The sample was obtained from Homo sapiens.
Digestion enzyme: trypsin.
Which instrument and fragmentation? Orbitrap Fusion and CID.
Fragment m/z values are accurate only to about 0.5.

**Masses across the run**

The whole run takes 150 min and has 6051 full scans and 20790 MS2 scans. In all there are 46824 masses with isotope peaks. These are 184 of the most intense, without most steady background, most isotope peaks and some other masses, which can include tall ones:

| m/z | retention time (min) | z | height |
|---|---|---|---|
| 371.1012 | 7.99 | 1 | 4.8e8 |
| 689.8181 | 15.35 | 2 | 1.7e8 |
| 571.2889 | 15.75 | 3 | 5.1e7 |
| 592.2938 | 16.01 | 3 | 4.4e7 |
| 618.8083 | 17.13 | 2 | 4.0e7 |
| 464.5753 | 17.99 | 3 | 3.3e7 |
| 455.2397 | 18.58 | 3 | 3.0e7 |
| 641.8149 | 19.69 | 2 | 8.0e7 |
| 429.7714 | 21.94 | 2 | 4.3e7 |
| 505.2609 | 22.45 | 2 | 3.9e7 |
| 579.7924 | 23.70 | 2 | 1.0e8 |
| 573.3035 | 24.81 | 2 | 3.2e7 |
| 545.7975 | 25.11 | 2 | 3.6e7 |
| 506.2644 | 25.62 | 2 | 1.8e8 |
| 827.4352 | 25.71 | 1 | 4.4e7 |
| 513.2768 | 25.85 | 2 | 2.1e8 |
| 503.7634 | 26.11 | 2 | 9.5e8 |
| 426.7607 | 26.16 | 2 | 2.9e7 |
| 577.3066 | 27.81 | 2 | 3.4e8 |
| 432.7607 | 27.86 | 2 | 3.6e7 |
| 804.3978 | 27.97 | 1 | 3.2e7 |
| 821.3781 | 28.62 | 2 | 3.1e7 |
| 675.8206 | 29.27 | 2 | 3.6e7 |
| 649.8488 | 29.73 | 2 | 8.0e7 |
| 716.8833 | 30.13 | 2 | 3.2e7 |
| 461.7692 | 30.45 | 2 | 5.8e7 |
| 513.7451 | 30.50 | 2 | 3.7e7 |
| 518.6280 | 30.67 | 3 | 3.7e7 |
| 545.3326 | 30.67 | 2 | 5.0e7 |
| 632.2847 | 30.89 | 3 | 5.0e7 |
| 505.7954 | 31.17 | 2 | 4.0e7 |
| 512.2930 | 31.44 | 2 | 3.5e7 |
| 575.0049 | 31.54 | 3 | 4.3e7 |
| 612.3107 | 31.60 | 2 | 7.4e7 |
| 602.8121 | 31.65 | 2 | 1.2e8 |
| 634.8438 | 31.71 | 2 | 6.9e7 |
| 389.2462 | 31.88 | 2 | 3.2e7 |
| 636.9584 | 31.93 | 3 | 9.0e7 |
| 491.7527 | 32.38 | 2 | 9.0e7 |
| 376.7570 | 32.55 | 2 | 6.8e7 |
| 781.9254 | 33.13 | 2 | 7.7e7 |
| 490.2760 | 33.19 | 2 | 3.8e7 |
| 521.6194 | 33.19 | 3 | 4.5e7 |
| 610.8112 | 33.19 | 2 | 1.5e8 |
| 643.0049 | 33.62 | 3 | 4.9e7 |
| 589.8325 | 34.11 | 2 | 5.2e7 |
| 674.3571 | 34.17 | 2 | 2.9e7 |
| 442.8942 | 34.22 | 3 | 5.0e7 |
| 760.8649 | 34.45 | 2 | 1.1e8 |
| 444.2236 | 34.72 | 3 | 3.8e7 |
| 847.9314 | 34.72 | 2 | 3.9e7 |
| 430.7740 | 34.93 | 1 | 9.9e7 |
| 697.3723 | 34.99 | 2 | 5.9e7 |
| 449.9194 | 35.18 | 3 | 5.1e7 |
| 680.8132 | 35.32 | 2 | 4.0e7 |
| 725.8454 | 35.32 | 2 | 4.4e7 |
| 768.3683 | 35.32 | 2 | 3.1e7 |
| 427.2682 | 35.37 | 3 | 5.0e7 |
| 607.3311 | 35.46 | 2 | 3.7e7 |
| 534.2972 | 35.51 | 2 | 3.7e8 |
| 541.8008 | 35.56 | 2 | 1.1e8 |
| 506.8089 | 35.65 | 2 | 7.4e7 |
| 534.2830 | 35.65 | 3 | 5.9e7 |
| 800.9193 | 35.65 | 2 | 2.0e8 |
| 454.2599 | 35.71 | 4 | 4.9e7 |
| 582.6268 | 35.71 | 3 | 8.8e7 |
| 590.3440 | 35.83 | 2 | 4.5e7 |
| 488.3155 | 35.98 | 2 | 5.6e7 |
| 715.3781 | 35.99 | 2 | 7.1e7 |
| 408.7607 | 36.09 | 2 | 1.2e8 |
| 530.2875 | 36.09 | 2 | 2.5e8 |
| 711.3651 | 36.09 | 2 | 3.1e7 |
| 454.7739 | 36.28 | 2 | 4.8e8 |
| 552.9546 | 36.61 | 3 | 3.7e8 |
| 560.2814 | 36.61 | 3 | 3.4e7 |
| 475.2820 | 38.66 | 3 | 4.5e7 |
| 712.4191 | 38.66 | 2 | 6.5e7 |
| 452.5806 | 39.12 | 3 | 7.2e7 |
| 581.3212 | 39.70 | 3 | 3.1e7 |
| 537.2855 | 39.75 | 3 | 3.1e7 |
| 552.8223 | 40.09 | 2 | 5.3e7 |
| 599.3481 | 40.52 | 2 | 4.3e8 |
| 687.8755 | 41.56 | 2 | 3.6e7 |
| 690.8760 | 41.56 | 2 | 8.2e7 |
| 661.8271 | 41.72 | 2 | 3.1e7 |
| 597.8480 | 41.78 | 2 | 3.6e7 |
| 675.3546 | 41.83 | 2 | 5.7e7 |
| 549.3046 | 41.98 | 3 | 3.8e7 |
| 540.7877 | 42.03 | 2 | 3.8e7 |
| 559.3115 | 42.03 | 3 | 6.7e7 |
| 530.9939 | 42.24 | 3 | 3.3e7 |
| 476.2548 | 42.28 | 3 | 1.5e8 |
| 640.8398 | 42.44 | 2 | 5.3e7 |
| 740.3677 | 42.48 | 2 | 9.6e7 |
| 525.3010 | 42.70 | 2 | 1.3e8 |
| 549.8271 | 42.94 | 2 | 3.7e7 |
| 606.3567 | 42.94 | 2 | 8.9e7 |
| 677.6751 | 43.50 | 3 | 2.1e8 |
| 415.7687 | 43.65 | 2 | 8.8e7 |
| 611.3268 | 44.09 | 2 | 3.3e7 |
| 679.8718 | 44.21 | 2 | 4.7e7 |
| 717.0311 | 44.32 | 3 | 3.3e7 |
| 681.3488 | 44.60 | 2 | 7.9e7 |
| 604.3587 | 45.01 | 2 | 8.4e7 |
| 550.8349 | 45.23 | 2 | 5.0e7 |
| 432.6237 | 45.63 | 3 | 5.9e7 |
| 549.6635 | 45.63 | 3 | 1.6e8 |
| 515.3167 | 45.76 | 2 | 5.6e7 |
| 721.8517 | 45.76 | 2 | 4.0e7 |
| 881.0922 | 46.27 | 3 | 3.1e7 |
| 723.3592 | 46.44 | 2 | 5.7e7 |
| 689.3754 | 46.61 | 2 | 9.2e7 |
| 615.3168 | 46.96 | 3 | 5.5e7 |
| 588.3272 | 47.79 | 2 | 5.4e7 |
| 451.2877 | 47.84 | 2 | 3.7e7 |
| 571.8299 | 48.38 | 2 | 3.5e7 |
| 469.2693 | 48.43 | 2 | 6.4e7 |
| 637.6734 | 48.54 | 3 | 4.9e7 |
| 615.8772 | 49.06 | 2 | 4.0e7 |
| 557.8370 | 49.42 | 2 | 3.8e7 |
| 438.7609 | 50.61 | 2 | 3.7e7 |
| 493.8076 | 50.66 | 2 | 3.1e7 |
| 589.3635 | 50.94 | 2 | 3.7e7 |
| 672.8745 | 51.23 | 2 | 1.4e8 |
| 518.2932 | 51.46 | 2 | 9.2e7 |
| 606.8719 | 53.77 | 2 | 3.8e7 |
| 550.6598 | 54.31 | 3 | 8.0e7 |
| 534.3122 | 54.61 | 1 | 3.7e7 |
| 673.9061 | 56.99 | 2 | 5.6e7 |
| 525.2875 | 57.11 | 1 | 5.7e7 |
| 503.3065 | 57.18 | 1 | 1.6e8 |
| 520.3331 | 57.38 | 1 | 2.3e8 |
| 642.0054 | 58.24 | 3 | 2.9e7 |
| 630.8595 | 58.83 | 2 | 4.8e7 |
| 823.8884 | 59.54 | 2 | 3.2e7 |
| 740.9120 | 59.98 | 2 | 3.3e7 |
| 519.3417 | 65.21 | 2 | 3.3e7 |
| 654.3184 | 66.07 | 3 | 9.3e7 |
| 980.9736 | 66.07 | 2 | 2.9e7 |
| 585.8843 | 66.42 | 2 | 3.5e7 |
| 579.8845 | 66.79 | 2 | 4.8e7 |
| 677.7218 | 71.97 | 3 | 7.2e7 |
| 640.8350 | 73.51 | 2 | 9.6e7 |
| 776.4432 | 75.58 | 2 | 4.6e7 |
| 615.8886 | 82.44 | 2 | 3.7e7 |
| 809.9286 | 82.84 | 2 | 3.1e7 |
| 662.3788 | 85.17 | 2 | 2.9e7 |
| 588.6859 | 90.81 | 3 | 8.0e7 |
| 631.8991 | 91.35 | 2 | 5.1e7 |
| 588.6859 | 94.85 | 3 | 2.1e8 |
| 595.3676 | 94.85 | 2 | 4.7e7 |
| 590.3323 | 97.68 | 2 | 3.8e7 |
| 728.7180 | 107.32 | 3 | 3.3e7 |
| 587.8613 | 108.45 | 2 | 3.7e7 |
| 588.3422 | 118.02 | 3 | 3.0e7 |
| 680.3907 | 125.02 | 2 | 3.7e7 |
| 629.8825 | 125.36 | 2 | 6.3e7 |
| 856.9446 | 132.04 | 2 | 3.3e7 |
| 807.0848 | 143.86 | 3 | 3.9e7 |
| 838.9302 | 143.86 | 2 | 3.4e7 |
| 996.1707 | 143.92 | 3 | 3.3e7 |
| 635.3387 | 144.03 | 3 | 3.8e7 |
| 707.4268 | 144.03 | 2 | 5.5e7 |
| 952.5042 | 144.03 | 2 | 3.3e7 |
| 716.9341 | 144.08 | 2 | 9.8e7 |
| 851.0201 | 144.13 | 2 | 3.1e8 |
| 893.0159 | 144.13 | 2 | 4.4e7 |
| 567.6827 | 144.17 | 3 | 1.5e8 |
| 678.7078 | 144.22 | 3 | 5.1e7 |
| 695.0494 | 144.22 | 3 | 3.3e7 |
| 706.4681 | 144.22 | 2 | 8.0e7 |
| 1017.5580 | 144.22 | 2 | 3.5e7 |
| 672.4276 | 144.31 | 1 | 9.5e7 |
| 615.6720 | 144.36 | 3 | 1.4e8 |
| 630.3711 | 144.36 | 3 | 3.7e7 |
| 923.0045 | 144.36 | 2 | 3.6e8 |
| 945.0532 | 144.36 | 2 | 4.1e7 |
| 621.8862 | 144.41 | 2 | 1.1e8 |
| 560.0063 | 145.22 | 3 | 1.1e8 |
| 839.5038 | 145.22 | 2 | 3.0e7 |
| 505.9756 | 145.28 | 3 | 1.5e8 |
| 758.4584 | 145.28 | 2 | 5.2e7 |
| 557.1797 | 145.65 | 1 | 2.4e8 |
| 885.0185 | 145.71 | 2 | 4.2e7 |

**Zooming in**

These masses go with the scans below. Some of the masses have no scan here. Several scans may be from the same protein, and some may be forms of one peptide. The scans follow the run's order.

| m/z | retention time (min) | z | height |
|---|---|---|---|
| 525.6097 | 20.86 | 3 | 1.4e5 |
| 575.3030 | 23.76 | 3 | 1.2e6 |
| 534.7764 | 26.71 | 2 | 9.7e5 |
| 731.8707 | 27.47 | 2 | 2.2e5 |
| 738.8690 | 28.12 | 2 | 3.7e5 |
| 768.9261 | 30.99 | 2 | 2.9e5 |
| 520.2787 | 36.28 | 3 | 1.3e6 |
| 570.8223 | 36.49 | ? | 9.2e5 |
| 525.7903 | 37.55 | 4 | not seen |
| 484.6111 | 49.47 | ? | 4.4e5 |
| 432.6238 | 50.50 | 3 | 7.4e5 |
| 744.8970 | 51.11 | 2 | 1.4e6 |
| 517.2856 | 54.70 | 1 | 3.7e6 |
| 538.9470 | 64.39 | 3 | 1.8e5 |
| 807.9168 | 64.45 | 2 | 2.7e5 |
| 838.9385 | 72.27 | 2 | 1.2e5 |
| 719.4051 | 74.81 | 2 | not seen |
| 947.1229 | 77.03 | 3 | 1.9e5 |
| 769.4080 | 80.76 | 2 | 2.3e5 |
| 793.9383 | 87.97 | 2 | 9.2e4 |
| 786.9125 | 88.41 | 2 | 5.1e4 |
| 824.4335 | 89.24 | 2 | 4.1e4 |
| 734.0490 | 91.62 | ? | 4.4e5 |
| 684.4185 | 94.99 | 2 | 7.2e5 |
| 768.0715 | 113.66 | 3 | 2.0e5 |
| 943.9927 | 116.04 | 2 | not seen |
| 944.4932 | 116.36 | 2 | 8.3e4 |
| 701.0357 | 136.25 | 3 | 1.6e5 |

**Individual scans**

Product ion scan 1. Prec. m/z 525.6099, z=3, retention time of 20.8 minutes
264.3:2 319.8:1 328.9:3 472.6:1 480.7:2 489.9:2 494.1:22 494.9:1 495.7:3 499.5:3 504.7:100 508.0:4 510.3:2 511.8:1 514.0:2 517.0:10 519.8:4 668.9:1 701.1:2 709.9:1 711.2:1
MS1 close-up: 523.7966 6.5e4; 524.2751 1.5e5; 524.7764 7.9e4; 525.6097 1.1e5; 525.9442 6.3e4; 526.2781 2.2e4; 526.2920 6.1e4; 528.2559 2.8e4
Ranked matches:
1. (tmt)-EAM(ox)NVEEPVRR [90%]
Source protein: Tyrosine-protein phosphatase non-receptor type 13 (PTPN13, Q12923)
Explained peaks: 264.3 y4^2+, 328.9 y5^2+, 701.1 b10^2+, 510.3 y4-NH3, 519.8 p-H2O^3+

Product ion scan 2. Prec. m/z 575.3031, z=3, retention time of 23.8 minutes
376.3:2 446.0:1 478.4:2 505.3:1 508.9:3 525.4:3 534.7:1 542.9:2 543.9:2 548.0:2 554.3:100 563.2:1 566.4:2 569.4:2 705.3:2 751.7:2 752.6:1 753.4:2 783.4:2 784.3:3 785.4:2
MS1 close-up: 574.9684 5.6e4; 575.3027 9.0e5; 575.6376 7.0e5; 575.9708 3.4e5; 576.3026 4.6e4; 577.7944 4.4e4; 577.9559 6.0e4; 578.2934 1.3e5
Ranked matches:
1. (tmt)-VREM(ox)EEEAEK(tmt) [90%]
Source protein: Polyadenylate-binding protein 2 (PABPN1, Q86U42) (or a close relative)
Explained peaks: 376.3 y1, 569.4 p-H2O^3+

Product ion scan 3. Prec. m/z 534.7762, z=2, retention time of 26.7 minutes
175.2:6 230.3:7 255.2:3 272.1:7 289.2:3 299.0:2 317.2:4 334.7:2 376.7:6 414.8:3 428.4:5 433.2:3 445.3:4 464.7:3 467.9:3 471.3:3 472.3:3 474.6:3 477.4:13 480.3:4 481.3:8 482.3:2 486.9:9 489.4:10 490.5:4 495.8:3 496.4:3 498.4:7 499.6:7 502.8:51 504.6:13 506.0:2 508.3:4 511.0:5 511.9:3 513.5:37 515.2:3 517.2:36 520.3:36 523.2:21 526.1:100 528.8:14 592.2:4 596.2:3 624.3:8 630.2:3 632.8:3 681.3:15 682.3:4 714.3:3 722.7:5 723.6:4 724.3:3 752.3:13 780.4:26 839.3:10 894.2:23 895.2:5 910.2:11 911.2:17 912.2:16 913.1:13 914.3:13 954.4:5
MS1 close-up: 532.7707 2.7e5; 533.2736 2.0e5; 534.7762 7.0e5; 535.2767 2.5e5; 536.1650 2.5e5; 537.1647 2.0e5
Ranked matches:
1. (tmt)-SC(cam)FGVNR [99%]
Source protein: V-type proton ATPase 116 kDa subunit a 2 (ATP6V0A2, Q9Y487)
Explained peaks: 175.2 y1, 445.3 y4, 592.2 y5, 752.3 y6, 376.7 y6^2+, 317.2 b1, 477.4 b2, 624.3 b3, 681.3 b4, 780.4 b5, 272.1 y2-NH3, 596.2 a3, 526.1 p-H2O^2+, 682.3 b4 isotope

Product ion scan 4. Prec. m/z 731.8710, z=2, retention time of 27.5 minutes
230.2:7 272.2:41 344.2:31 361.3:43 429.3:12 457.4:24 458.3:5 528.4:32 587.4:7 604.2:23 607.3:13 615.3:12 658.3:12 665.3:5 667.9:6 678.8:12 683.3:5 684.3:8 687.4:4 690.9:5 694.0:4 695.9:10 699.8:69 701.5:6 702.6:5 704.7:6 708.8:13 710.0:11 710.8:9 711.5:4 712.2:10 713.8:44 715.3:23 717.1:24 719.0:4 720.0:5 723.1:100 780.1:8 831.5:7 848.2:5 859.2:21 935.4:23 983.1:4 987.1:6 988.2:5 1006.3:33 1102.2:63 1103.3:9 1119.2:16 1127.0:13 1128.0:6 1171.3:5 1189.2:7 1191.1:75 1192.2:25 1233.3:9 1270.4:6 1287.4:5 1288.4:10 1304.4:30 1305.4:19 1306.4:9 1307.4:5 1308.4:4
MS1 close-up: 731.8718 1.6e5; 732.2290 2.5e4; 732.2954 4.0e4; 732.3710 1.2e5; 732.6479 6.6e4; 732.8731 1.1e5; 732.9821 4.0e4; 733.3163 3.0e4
Ranked matches:
1. (tmt)-NLASDEQDSVR [99%]
Source protein: Serine/threonine-protein phosphatase 2A 65 kDa regulatory subunit A alpha isoform (PPP2R1A, P30153)
Explained peaks: 361.3 y3, 604.2 y5, 848.2 y7, 935.4 y8, 1006.3 y9, 344.2 b1, 457.4 b2, 528.4 b3, 615.3 b4, 859.2 b6, 1288.4 b10, 715.3 y6-H2O, 712.2 b5-H2O, 429.3 a2, 723.1 p-H2O^2+

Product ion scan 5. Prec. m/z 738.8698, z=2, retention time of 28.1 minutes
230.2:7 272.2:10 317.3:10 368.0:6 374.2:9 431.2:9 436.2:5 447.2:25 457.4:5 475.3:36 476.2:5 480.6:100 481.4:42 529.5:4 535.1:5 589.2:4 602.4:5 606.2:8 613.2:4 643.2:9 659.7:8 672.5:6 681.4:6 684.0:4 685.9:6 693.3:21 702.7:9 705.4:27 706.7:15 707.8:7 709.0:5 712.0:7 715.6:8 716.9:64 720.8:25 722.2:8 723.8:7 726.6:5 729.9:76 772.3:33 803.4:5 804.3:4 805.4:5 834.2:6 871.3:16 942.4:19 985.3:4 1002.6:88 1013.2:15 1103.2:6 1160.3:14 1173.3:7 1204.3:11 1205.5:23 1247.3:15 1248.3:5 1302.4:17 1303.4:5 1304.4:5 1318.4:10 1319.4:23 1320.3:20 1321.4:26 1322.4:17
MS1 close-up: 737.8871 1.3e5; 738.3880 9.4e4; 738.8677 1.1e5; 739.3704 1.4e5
Ranked matches:
1. (tmt)-SGTPAEVAAC(cam)ER [99%]
Source protein: Protein inscuteable homolog (INSC, Q1MX18)
Explained peaks: 535.1 y4, 606.2 y5, 705.4 y6, 834.2 y7, 1002.6 y9, 1160.3 y11, 317.3 b1, 374.2 b2, 475.3 b3, 643.2 b5, 772.3 b6, 871.3 b7, 942.4 b8, 1013.2 b9, 1173.3 b10, 1302.4 b11, 589.2 y5-NH3, 447.2 a3, 729.9 p-H2O^2+, 476.2 b3 isotope, 1303.4 b11 isotope

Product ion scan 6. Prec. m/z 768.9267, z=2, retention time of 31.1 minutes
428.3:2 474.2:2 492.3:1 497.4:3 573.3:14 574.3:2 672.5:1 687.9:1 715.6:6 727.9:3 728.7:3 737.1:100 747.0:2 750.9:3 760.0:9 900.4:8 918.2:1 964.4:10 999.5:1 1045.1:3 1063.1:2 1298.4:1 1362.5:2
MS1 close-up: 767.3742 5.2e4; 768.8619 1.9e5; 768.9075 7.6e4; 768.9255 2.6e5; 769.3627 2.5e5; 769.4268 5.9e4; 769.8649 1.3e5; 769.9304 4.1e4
Ranked matches:
1. (tmt)-QAM(ox)QEQLSK(tmt) [60%]
2. (tmt)-M(ox)FLNNPSIISR [5%]
Another sequence also explains some of the peaks.
Source protein: U3 small nucleolar RNA-associated protein 14 homolog A (UTP14A, Q9BVJ6), if the peptide is right
Explained peaks (best match): 760.0 p-H2O^2+

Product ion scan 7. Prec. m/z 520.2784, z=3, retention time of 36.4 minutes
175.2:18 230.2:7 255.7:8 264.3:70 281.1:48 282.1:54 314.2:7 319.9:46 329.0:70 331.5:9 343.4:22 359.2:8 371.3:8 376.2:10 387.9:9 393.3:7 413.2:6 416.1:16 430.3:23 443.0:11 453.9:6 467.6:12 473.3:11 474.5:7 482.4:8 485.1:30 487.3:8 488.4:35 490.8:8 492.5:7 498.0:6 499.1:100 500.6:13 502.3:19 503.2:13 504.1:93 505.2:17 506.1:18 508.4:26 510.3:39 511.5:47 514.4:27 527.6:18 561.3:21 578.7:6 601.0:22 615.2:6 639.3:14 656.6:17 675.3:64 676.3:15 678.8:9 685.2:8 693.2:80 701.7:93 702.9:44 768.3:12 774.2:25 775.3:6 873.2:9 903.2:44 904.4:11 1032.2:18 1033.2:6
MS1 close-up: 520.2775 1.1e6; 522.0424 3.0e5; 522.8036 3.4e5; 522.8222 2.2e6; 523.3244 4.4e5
Against scan 1, the neutral mass is about 15.99 Da lighter. The peaks in common include that scan's y4^2+ and y5^2+. Moved by the same mass, divided by the ion's charge: that scan's b10^2+ to 693.2.
Ranked matches:
1. (tmt)-EAMNVEEPVRR [99%]
Source protein: Tyrosine-protein phosphatase non-receptor type 13 (PTPN13, Q12923)
Explained peaks: 175.2 y1, 264.3 y4^2+, 329.0 y5^2+, 393.3 y6^2+, 443.0 y7^2+, 601.0 y10^2+, 359.2 b1, 561.3 b3, 675.3 b4, 774.2 b5, 387.9 b5^2+, 903.2 b6, 615.2 b9^2+, 693.2 b10^2+, 314.2 y2-NH3, 430.3 y3 or b2, 514.4 p-H2O^3+, 676.3 b4 isotope, 775.3 b5 isotope, 904.4 b6 isotope

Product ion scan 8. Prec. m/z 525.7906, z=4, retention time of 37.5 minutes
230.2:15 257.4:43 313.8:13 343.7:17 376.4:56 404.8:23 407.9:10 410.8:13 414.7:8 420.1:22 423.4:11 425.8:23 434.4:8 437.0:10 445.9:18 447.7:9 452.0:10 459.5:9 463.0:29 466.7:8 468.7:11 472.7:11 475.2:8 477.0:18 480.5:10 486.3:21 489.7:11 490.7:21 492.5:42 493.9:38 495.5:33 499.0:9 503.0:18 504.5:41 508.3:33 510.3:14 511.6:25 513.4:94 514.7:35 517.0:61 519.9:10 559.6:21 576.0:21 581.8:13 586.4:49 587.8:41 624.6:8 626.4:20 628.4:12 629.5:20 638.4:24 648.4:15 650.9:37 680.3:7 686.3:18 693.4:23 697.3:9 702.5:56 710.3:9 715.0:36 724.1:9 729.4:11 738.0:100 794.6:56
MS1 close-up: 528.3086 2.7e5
Ranked matches:
1. (tmt)-RGC(cam)LEGSQGTQALHK(tmt) [99%]
Source protein: Nuclear receptor 2C2-associated protein (NR2C2AP, Q86WQ0)
Explained peaks: 376.4 y1, 513.4 y2, 257.4 y2^2+, 626.4 y3, 697.3 y4, 492.5 y7^2+, 628.4 y10^2+, 423.4 b5^2+, 452.0 b6^2+, 495.5 b7^2+, 559.6 b8^2+, 587.8 b9^2+, 638.4 b10^2+, 702.5 b11^2+, 738.0 b12^2+, 794.6 b13^2+, 680.3 y4-NH3, 693.4 y11^2+ or b11-H2O^2+

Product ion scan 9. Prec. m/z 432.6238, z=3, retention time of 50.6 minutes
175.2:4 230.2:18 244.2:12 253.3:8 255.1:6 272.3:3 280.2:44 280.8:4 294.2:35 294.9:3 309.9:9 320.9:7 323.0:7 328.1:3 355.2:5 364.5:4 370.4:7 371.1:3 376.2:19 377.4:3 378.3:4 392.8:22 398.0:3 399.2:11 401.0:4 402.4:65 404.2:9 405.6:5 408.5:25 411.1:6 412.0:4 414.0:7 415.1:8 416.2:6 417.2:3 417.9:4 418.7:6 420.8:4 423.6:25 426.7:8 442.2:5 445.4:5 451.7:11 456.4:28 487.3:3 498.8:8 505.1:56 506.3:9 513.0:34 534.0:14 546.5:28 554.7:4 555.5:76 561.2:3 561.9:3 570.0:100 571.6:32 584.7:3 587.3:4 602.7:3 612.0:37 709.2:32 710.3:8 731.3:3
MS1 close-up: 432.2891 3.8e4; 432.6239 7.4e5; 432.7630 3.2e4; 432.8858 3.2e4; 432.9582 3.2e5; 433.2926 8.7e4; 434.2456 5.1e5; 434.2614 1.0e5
Ranked matches:
1. (tmt)-K(tmt)PVQLPR [95%]
Source protein: Cyclin-dependent kinase 8 (CDK8, P49336)
Explained peaks: 612.0 y5, 709.2 y6, 587.3 b1, 294.2 b1^2+, 456.4 b4^2+, 513.0 y4 or b5^2+, 426.7 p-H2O^3+, 710.3 y6 isotope

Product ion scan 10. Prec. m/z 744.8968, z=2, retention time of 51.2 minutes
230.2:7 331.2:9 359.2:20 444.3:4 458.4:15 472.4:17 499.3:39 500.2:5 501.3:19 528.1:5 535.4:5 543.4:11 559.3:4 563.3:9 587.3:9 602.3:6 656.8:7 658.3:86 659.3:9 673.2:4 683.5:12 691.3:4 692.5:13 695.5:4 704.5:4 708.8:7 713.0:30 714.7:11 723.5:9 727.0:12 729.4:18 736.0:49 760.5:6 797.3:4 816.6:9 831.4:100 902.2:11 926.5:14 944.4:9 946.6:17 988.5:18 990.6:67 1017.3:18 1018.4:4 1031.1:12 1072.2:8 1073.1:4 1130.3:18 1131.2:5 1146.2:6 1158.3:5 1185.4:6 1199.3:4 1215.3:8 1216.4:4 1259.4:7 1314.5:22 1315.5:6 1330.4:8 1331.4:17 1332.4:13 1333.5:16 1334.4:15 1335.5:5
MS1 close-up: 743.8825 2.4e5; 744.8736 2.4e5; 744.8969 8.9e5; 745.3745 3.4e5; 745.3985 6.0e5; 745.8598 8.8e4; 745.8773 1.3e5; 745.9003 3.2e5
Ranked matches:
1. (tmt)-ELADASQQLER [99%]
Source protein: Centrosome-associated protein CEP250 (CEP250, Q9BV73)
Explained peaks: 673.2 y5, 760.5 y6, 831.4 y7, 946.6 y8, 1017.3 y9, 359.2 b1, 472.4 b2, 543.4 b3, 658.3 b4, 729.4 b5, 816.6 b6, 944.4 b7, 1314.5 b10, 926.5 b7-H2O, 331.2 a1, 444.3 a2, 736.0 p-H2O^2+, 659.3 b4 isotope, 1018.4 y9 isotope, 1315.5 b10 isotope

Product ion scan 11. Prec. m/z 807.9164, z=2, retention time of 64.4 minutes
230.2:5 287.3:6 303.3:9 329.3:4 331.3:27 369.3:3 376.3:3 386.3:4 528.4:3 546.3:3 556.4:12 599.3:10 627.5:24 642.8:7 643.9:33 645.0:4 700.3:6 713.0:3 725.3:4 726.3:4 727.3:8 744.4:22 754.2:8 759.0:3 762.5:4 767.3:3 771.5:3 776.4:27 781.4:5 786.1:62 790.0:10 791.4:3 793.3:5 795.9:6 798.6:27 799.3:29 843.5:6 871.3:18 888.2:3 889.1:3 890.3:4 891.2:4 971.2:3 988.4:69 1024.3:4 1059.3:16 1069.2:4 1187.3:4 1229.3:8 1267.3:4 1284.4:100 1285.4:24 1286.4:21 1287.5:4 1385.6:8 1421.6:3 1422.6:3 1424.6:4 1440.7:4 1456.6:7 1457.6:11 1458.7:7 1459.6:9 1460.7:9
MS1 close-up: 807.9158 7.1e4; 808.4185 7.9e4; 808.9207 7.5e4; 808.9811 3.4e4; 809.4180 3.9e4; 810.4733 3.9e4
Ranked matches:
1. (tmt)-TPQAPFPTC(cam)PNR [99%]
Source protein: Zinc finger and BTB domain-containing protein 21 (ZBTB21, Q9ULJ3)
Explained peaks: 386.3 y3, 546.3 y4, 744.4 y6, 988.4 y8, 1059.3 y9, 1284.4 y11, 642.8 y11^2+, 331.3 b1, 556.4 b3, 627.5 b4, 871.3 b6, 1229.3 b9, 1440.7 b11, 727.3 y6-NH3, 303.3 a1, 528.4 a3, 599.3 a4, 843.5 a6, 798.6 p-H2O^2+, 1285.4 y11 isotope

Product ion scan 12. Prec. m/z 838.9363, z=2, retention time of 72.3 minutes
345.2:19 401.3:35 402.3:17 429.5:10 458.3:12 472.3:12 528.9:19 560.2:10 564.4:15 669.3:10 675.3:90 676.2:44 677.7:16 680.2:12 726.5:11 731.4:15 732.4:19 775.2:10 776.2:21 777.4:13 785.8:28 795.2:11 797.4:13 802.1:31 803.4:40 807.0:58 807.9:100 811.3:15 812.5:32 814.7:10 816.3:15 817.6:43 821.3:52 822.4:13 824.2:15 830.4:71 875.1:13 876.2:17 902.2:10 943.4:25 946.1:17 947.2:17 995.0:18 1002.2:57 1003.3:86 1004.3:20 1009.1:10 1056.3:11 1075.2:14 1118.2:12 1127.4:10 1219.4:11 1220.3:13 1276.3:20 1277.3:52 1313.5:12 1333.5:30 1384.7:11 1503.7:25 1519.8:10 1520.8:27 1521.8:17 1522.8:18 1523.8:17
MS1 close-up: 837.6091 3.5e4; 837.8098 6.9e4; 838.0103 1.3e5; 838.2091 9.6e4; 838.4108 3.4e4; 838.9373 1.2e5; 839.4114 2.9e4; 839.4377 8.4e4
Ranked matches:
1. (tmt)-DSQDTVAGASDLIR [99%]
Source protein: Isoform 2 of Cullin-7 (CUL7, Q14999-2)
Explained peaks: 401.3 y3, 731.4 y7, 802.1 y8, 1002.2 y10, 345.2 b1, 560.2 b3, 675.3 b4, 776.2 b5, 875.1 b6, 1003.3 b8, 1276.3 b11, 1056.3 b9-H2O, 676.2 b4 isotope, 777.4 b5 isotope, 1004.3 b8 isotope

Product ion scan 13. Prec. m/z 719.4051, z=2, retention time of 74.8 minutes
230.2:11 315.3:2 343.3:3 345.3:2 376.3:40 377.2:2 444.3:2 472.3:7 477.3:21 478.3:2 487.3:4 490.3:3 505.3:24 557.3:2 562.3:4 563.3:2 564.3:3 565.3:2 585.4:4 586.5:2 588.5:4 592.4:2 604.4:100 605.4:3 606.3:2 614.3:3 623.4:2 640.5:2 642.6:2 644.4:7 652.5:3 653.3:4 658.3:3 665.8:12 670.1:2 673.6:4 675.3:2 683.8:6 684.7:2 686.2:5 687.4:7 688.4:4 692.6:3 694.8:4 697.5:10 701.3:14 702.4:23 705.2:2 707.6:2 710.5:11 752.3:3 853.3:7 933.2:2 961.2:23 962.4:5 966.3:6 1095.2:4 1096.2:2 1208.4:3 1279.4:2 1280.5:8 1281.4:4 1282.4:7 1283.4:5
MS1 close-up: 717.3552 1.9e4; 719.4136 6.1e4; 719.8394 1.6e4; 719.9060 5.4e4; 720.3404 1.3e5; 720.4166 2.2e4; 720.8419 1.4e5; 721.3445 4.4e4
Ranked matches:
1. (tmt)-LELTC(cam)DTK(tmt) [99%]
Source protein: Tyrosine-protein phosphatase non-receptor type 13 (PTPN13, Q12923)
Explained peaks: 376.3 y1, 477.3 y2, 592.4 y3, 752.3 y4, 853.3 y5, 343.3 b1, 472.3 b2, 585.4 b3, 686.2 b4, 961.2 b6, 315.3 a1, 557.3 a3, 658.3 a4, 710.5 p-H2O^2+, 377.2 y1 isotope, 478.3 y2 isotope, 586.5 b3 isotope, 962.4 b6 isotope

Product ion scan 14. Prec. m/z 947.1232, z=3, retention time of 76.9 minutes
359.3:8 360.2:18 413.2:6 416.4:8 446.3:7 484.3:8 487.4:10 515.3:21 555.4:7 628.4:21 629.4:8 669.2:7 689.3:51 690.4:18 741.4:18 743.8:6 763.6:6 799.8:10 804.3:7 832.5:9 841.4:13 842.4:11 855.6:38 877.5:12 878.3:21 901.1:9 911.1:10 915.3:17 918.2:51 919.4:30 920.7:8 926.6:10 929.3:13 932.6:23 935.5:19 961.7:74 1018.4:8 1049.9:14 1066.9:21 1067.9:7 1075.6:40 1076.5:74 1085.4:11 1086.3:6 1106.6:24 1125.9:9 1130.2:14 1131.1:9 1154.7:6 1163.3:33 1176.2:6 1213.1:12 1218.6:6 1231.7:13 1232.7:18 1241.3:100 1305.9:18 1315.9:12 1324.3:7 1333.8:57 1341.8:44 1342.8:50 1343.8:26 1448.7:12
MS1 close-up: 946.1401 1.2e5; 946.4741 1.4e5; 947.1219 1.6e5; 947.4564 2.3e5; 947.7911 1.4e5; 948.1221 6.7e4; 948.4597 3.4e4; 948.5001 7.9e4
Ranked matches: no peptide assigned

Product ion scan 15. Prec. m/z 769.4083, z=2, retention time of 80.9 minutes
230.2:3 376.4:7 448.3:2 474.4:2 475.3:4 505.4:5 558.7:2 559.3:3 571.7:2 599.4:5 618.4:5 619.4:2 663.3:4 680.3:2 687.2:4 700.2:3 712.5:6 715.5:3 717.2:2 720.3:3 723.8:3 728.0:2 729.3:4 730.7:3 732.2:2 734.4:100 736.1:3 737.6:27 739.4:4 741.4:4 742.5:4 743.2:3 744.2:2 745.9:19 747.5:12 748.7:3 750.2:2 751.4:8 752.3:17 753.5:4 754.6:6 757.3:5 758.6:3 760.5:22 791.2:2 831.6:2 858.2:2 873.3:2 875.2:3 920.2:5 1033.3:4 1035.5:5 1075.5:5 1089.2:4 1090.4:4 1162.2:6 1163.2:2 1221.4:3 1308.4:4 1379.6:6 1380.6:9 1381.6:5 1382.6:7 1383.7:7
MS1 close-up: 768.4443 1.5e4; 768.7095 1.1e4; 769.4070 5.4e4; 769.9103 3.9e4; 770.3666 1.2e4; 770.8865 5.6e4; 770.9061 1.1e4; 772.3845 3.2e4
Ranked matches:
1. (tmt)-SWC(cam)QELEK(tmt) [99%]
Source protein: Centrosome-associated protein CEP250 (CEP250, Q9BV73)
Explained peaks: 376.4 y1, 505.4 y2, 618.4 y3, 747.5 y4, 1035.5 y6, 663.3 b3, 791.2 b4, 1033.3 b6, 475.3 a2, 760.5 p-H2O^2+, 619.4 y3 isotope, 748.7 y4 isotope

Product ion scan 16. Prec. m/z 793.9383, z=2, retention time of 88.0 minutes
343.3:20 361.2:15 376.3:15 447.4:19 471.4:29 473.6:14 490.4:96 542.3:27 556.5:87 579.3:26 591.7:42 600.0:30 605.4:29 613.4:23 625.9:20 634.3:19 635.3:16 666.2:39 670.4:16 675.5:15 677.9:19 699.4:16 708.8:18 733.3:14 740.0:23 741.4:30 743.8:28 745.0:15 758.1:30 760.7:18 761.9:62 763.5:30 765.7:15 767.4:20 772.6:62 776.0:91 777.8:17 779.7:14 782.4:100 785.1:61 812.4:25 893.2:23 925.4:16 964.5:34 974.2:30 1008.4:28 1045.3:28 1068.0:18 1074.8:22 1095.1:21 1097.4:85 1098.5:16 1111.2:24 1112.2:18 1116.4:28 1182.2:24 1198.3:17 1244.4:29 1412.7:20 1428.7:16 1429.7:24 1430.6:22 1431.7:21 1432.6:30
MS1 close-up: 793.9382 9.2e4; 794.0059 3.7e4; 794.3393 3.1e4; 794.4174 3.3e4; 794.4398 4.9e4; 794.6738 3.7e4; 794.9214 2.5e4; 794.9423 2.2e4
Ranked matches:
1. (tmt)-LQAAGAALGDVSER [99%]
Source protein: DENN domain-containing protein 1A (DENND1A, Q8TEH3)
Explained peaks: 490.4 y4, 974.2 y10, 1045.3 y11, 1116.4 y12, 1244.4 y13, 343.3 b1, 471.4 b2, 542.3 b3, 613.4 b4, 670.4 b5, 741.4 b6, 812.4 b7, 925.4 b8, 1097.4 b10, 1412.7 b13, 964.5 b9-H2O, 785.1 p-H2O^2+, 1098.5 b10 isotope

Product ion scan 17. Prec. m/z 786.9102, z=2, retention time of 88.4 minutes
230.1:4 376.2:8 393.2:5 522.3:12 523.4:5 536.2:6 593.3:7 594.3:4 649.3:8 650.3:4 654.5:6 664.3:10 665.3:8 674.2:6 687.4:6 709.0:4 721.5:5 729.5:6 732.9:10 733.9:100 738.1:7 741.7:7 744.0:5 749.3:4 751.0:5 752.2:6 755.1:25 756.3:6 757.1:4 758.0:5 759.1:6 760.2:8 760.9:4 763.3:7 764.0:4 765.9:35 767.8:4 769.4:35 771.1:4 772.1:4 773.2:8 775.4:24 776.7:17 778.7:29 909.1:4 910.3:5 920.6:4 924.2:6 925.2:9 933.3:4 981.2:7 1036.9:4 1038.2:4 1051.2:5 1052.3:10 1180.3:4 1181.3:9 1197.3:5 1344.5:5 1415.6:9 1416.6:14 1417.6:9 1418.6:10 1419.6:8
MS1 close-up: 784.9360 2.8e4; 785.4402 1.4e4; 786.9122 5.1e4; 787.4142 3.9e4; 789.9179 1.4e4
Ranked matches:
1. (tmt)-YEAAMELC(cam)K(tmt) [90%]
Source protein: Zinc finger C3H1 domain-containing protein (ZFC3H1, O60293)
Explained peaks: 376.2 y1, 536.2 y2, 649.3 y3, 393.2 b1, 522.3 b2, 593.3 b3, 664.3 b4, 778.7 p-NH3^2+, 523.4 b2 isotope, 650.3 y3 isotope

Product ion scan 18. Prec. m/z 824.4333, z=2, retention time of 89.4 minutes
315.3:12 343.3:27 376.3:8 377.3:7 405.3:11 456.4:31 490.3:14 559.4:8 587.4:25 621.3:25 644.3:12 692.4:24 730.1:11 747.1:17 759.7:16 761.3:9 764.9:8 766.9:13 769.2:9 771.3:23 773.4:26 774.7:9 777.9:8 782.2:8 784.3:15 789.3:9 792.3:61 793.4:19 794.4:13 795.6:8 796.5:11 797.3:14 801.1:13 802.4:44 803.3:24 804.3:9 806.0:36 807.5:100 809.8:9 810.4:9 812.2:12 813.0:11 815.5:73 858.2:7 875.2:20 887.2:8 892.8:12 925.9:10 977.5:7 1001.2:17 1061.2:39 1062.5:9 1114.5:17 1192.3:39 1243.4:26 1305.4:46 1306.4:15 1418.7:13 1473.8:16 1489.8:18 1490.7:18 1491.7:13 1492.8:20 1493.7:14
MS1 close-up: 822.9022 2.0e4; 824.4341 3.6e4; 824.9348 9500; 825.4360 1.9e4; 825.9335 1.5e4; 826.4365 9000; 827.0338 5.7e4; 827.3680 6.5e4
Ranked matches:
1. (tmt)-LLMGENNLETER [99%]
Source protein: Beta-1,3-galactosyl-O-glycosyl-glycoprotein beta-1,6-N-acetylglucosaminyltransferase (GCNT1, Q02742)
Explained peaks: 761.3 y6, 875.2 y7, 1061.2 y9, 1192.3 y10, 1305.4 y11, 343.3 b1, 456.4 b2, 773.4 b5, 887.2 b6, 1001.2 b7, 1114.5 b8, 1243.4 b9, 858.2 y7-NH3, 559.4 a3, 644.3 b4 or y11-H2O^2+, 815.5 p-H2O^2+, 1306.4 y11 isotope

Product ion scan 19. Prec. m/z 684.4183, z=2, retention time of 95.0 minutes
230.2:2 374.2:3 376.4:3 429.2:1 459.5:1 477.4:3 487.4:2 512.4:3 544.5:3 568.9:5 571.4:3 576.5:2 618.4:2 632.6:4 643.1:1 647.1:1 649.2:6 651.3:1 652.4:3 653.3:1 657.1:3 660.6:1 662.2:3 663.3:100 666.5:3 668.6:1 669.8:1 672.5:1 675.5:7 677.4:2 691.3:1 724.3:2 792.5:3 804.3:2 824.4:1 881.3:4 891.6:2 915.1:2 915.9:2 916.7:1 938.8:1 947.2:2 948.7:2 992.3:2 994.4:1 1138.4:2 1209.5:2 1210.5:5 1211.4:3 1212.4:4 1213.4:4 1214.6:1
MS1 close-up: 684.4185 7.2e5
Ranked matches:
1. (tmt)-GSLGFTVTK(tmt) [90%]
Source protein: Tyrosine-protein phosphatase non-receptor type 13 (PTPN13, Q12923)
Explained peaks: 376.4 y1, 477.4 y2, 576.5 y3, 677.4 y4, 374.2 b2, 544.5 b4, 792.5 b6, 891.6 b7, 675.5 p-H2O^2+

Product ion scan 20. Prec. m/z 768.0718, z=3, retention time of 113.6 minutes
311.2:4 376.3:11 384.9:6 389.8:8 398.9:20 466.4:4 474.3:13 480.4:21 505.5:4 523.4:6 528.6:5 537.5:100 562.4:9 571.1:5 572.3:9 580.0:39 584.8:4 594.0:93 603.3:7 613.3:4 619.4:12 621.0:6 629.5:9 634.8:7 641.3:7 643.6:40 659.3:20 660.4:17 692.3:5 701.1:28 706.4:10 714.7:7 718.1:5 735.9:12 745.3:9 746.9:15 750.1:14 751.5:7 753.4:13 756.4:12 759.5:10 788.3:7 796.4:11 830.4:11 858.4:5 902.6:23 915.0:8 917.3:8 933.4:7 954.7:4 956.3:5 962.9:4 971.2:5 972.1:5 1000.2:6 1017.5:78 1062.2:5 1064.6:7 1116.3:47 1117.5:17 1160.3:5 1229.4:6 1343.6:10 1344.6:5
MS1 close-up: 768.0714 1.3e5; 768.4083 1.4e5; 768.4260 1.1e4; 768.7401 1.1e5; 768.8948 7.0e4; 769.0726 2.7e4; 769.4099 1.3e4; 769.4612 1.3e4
Ranked matches:
1. (tmt)-GATLSHYNIVN(deam)NSNILGER [95%]
2. (tmt)-GATLSHYNIVNN(deam)SNILGER [5%]
The doubt is over which residue is modified.
Source protein: Medium-chain acyl-CoA ligase ACSF2, mitochondrial (ACSF2, Q96CM8)
Explained peaks (best match): 474.3 y4, 788.3 y7, 902.6 y8, 1017.5 y9, 1116.3 y10, 1229.4 y11, 1343.6 y12, 572.3 b4, 659.3 b5, 796.4 b6, 398.9 b6^2+, 480.4 b7^2+, 537.5 b8^2+, 594.0 b9^2+, 643.6 b10^2+, 701.1 b11^2+, 858.4 b14^2+, 915.0 b15^2+, 1064.6 b18^2+, 641.3 b5-H2O, 584.8 b9-H2O^2+, 745.3 y13-NH3^2+ or y13-H2O^2+, 1117.5 y10 isotope, 1344.6 y12 isotope

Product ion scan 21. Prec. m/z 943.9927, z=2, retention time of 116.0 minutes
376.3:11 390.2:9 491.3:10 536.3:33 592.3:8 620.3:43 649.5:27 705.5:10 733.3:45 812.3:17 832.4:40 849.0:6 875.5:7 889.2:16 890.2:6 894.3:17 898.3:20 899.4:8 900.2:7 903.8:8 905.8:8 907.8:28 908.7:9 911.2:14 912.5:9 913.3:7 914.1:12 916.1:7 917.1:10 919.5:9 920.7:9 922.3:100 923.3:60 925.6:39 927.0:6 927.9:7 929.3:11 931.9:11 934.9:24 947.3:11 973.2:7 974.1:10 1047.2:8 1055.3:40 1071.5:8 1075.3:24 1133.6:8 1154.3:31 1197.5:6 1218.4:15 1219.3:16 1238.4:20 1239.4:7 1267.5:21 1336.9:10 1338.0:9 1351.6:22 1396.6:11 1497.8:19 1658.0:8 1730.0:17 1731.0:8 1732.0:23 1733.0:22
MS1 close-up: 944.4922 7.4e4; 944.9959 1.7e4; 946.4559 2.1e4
Ranked matches:
1. (tmt)-C(cam)TEIVDQYIC(cam)K(tmt) [99%]
Source protein: Protein Wnt-5b (WNT5B, Q9H1J7)
Explained peaks: 376.3 y1, 536.3 y2, 649.5 y3, 812.3 y4, 1055.3 y6, 1154.3 y7, 1267.5 y8, 1396.6 y9, 1497.8 y10, 390.2 b1, 491.3 b2, 620.3 b3, 733.3 b4, 832.4 b5, 947.3 b6, 1075.3 b7, 1238.4 b8, 1351.6 b9, 929.3 b6-H2O, 592.3 a3, 705.5 a4, 919.5 a6, 934.9 p-H2O^2+, 1239.4 b8 isotope

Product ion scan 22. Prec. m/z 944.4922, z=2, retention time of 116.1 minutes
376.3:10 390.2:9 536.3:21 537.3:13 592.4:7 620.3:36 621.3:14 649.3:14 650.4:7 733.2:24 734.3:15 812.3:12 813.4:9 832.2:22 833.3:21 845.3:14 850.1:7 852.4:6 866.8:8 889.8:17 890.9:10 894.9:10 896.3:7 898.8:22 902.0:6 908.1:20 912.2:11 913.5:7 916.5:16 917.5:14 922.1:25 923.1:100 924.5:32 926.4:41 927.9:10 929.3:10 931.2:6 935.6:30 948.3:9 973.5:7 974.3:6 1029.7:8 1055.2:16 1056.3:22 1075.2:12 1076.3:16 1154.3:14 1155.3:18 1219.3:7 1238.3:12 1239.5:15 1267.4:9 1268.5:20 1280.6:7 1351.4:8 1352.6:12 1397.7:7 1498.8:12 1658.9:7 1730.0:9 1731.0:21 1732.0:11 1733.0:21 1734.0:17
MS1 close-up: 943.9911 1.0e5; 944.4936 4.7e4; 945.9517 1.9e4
Ranked matches:
1. (tmt)-C(cam)TEIVDQYIC(cam)K(tmt) at M+1 [75%]
2. (tmt)-C(cam)TEIVDQ(deam)YIC(cam)K(tmt) [20%]
Deamidation and a 13C precursor both add about 1 Da.
Source protein: Protein Wnt-5b (WNT5B, Q9H1J7)
Explained peaks (best match): 376.3 y1, 536.3 y2, 649.3 y3, 812.3 y4, 1055.2 y6, 1154.3 y7, 1267.4 y8, 390.2 b1, 620.3 b3, 733.2 b4, 832.2 b5, 1075.2 b7, 1238.3 b8, 1351.4 b9, 929.3 b6-H2O, 592.4 a3, 621.3 b3 isotope, 650.4 y3 isotope

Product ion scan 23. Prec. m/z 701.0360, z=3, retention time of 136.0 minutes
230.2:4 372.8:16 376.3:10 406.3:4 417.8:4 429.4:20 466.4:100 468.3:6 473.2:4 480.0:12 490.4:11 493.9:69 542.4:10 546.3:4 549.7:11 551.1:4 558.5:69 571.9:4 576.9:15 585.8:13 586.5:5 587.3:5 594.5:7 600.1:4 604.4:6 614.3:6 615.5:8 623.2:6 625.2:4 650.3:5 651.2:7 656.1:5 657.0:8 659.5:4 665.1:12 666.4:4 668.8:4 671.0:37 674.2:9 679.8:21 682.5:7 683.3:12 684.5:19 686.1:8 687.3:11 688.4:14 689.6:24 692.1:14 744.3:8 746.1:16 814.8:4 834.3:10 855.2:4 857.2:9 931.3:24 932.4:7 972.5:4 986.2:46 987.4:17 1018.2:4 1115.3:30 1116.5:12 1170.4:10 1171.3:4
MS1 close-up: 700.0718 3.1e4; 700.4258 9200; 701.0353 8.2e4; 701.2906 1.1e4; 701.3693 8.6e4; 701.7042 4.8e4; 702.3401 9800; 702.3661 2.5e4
Ranked matches:
1. (tmt)-THFELEPSPPSGLGFTR [99%]
Source protein: Tight junction protein ZO-3 (TJP3, O95049)
Explained peaks: 480.0 y4, 834.3 y8, 417.8 y8^2+, 931.3 y9, 466.4 y9^2+, 1018.2 y10, 1115.3 y11, 558.5 y11^2+, 679.8 y13^2+, 372.8 b4^2+, 857.2 b5, 429.4 b5^2+, 986.2 b6, 493.9 b6^2+, 542.4 b7^2+, 1170.4 b8, 585.8 b8^2+, 576.9 b8-H2O^2+, 625.2 b9-H2O^2+, 744.3 b4 or y14^2+, 932.4 y9 isotope, 987.4 b6 isotope, 1116.5 y11 isotope, 1171.3 b8 isotope

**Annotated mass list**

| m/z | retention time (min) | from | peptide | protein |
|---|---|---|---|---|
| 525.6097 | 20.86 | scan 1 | (tmt)-EAM(ox)NVEEPVRR | PTPN13 |
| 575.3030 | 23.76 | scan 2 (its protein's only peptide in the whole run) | (tmt)-VREM(ox)EEEAEK(tmt) | PABPN1 (or a close relative) (rests on one peptide) |
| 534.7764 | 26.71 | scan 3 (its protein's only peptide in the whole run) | (tmt)-SC(cam)FGVNR | ATP6V0A2 (rests on one peptide) |
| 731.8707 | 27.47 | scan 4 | (tmt)-NLASDEQDSVR | PPP2R1A |
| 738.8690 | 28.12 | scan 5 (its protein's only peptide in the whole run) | (tmt)-SGTPAEVAAC(cam)ER | INSC (rests on one peptide) |
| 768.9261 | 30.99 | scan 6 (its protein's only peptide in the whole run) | (tmt)-QAM(ox)QEQLSK(tmt) (uncertain) | UTP14A, if the peptide is right (rests on one peptide) |
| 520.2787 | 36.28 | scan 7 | (tmt)-EAMNVEEPVRR | PTPN13 |
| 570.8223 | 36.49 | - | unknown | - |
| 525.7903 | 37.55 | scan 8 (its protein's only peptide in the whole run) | (tmt)-RGC(cam)LEGSQGTQALHK(tmt) | NR2C2AP (rests on one peptide) |
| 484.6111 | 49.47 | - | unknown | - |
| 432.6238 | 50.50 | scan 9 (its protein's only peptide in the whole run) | (tmt)-K(tmt)PVQLPR | CDK8 (rests on one peptide) |
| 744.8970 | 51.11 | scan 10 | (tmt)-ELADASQQLER | CEP250 |
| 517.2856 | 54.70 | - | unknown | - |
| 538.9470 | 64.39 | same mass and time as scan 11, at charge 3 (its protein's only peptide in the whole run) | (tmt)-TPQAPFPTC(cam)PNR | ZBTB21 (rests on one peptide) |
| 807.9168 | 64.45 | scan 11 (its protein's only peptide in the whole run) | (tmt)-TPQAPFPTC(cam)PNR | ZBTB21 (rests on one peptide) |
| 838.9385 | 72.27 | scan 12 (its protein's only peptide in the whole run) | (tmt)-DSQDTVAGASDLIR | CUL7 (rests on one peptide) |
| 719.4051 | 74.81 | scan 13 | (tmt)-LELTC(cam)DTK(tmt) | PTPN13 |
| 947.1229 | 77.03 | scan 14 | unknown | - |
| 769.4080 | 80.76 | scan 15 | (tmt)-SWC(cam)QELEK(tmt) | CEP250 |
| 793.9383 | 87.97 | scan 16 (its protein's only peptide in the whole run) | (tmt)-LQAAGAALGDVSER | DENND1A (rests on one peptide) |
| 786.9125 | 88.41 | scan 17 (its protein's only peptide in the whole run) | (tmt)-YEAAMELC(cam)K(tmt) | ZFC3H1 (rests on one peptide) |
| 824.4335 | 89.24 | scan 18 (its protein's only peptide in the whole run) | (tmt)-LLMGENNLETER | GCNT1 (rests on one peptide) |
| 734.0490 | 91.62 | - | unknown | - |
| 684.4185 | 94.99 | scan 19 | (tmt)-GSLGFTVTK(tmt) | PTPN13 |
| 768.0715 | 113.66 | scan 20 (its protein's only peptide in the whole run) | (tmt)-GATLSHYNIVN(deam)NSNILGER (site uncertain) | ACSF2 (rests on one peptide) |
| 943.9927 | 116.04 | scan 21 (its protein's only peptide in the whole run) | (tmt)-C(cam)TEIVDQYIC(cam)K(tmt) | WNT5B (rests on one peptide) |
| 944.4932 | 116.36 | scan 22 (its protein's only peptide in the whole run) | (tmt)-C(cam)TEIVDQYIC(cam)K(tmt) at M+1 (uncertain) | WNT5B (rests on one peptide) |
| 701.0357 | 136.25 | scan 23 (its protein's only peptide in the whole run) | (tmt)-THFELEPSPPSGLGFTR | TJP3 (rests on one peptide) |

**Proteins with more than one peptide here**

- Scans 1, 7, 13 and 19: 3 peptides of Tyrosine-protein phosphatase non-receptor type 13 (PTPN13, Q12923). These scans cover residues 393-403, 584-591 and 1797-1805 of its 2485 residues.
- Scans 10 and 15: 2 peptides of Centrosome-associated protein CEP250 (CEP250, Q9BV73). These scans cover residues 68-75 and 940-950 of its 2442 residues.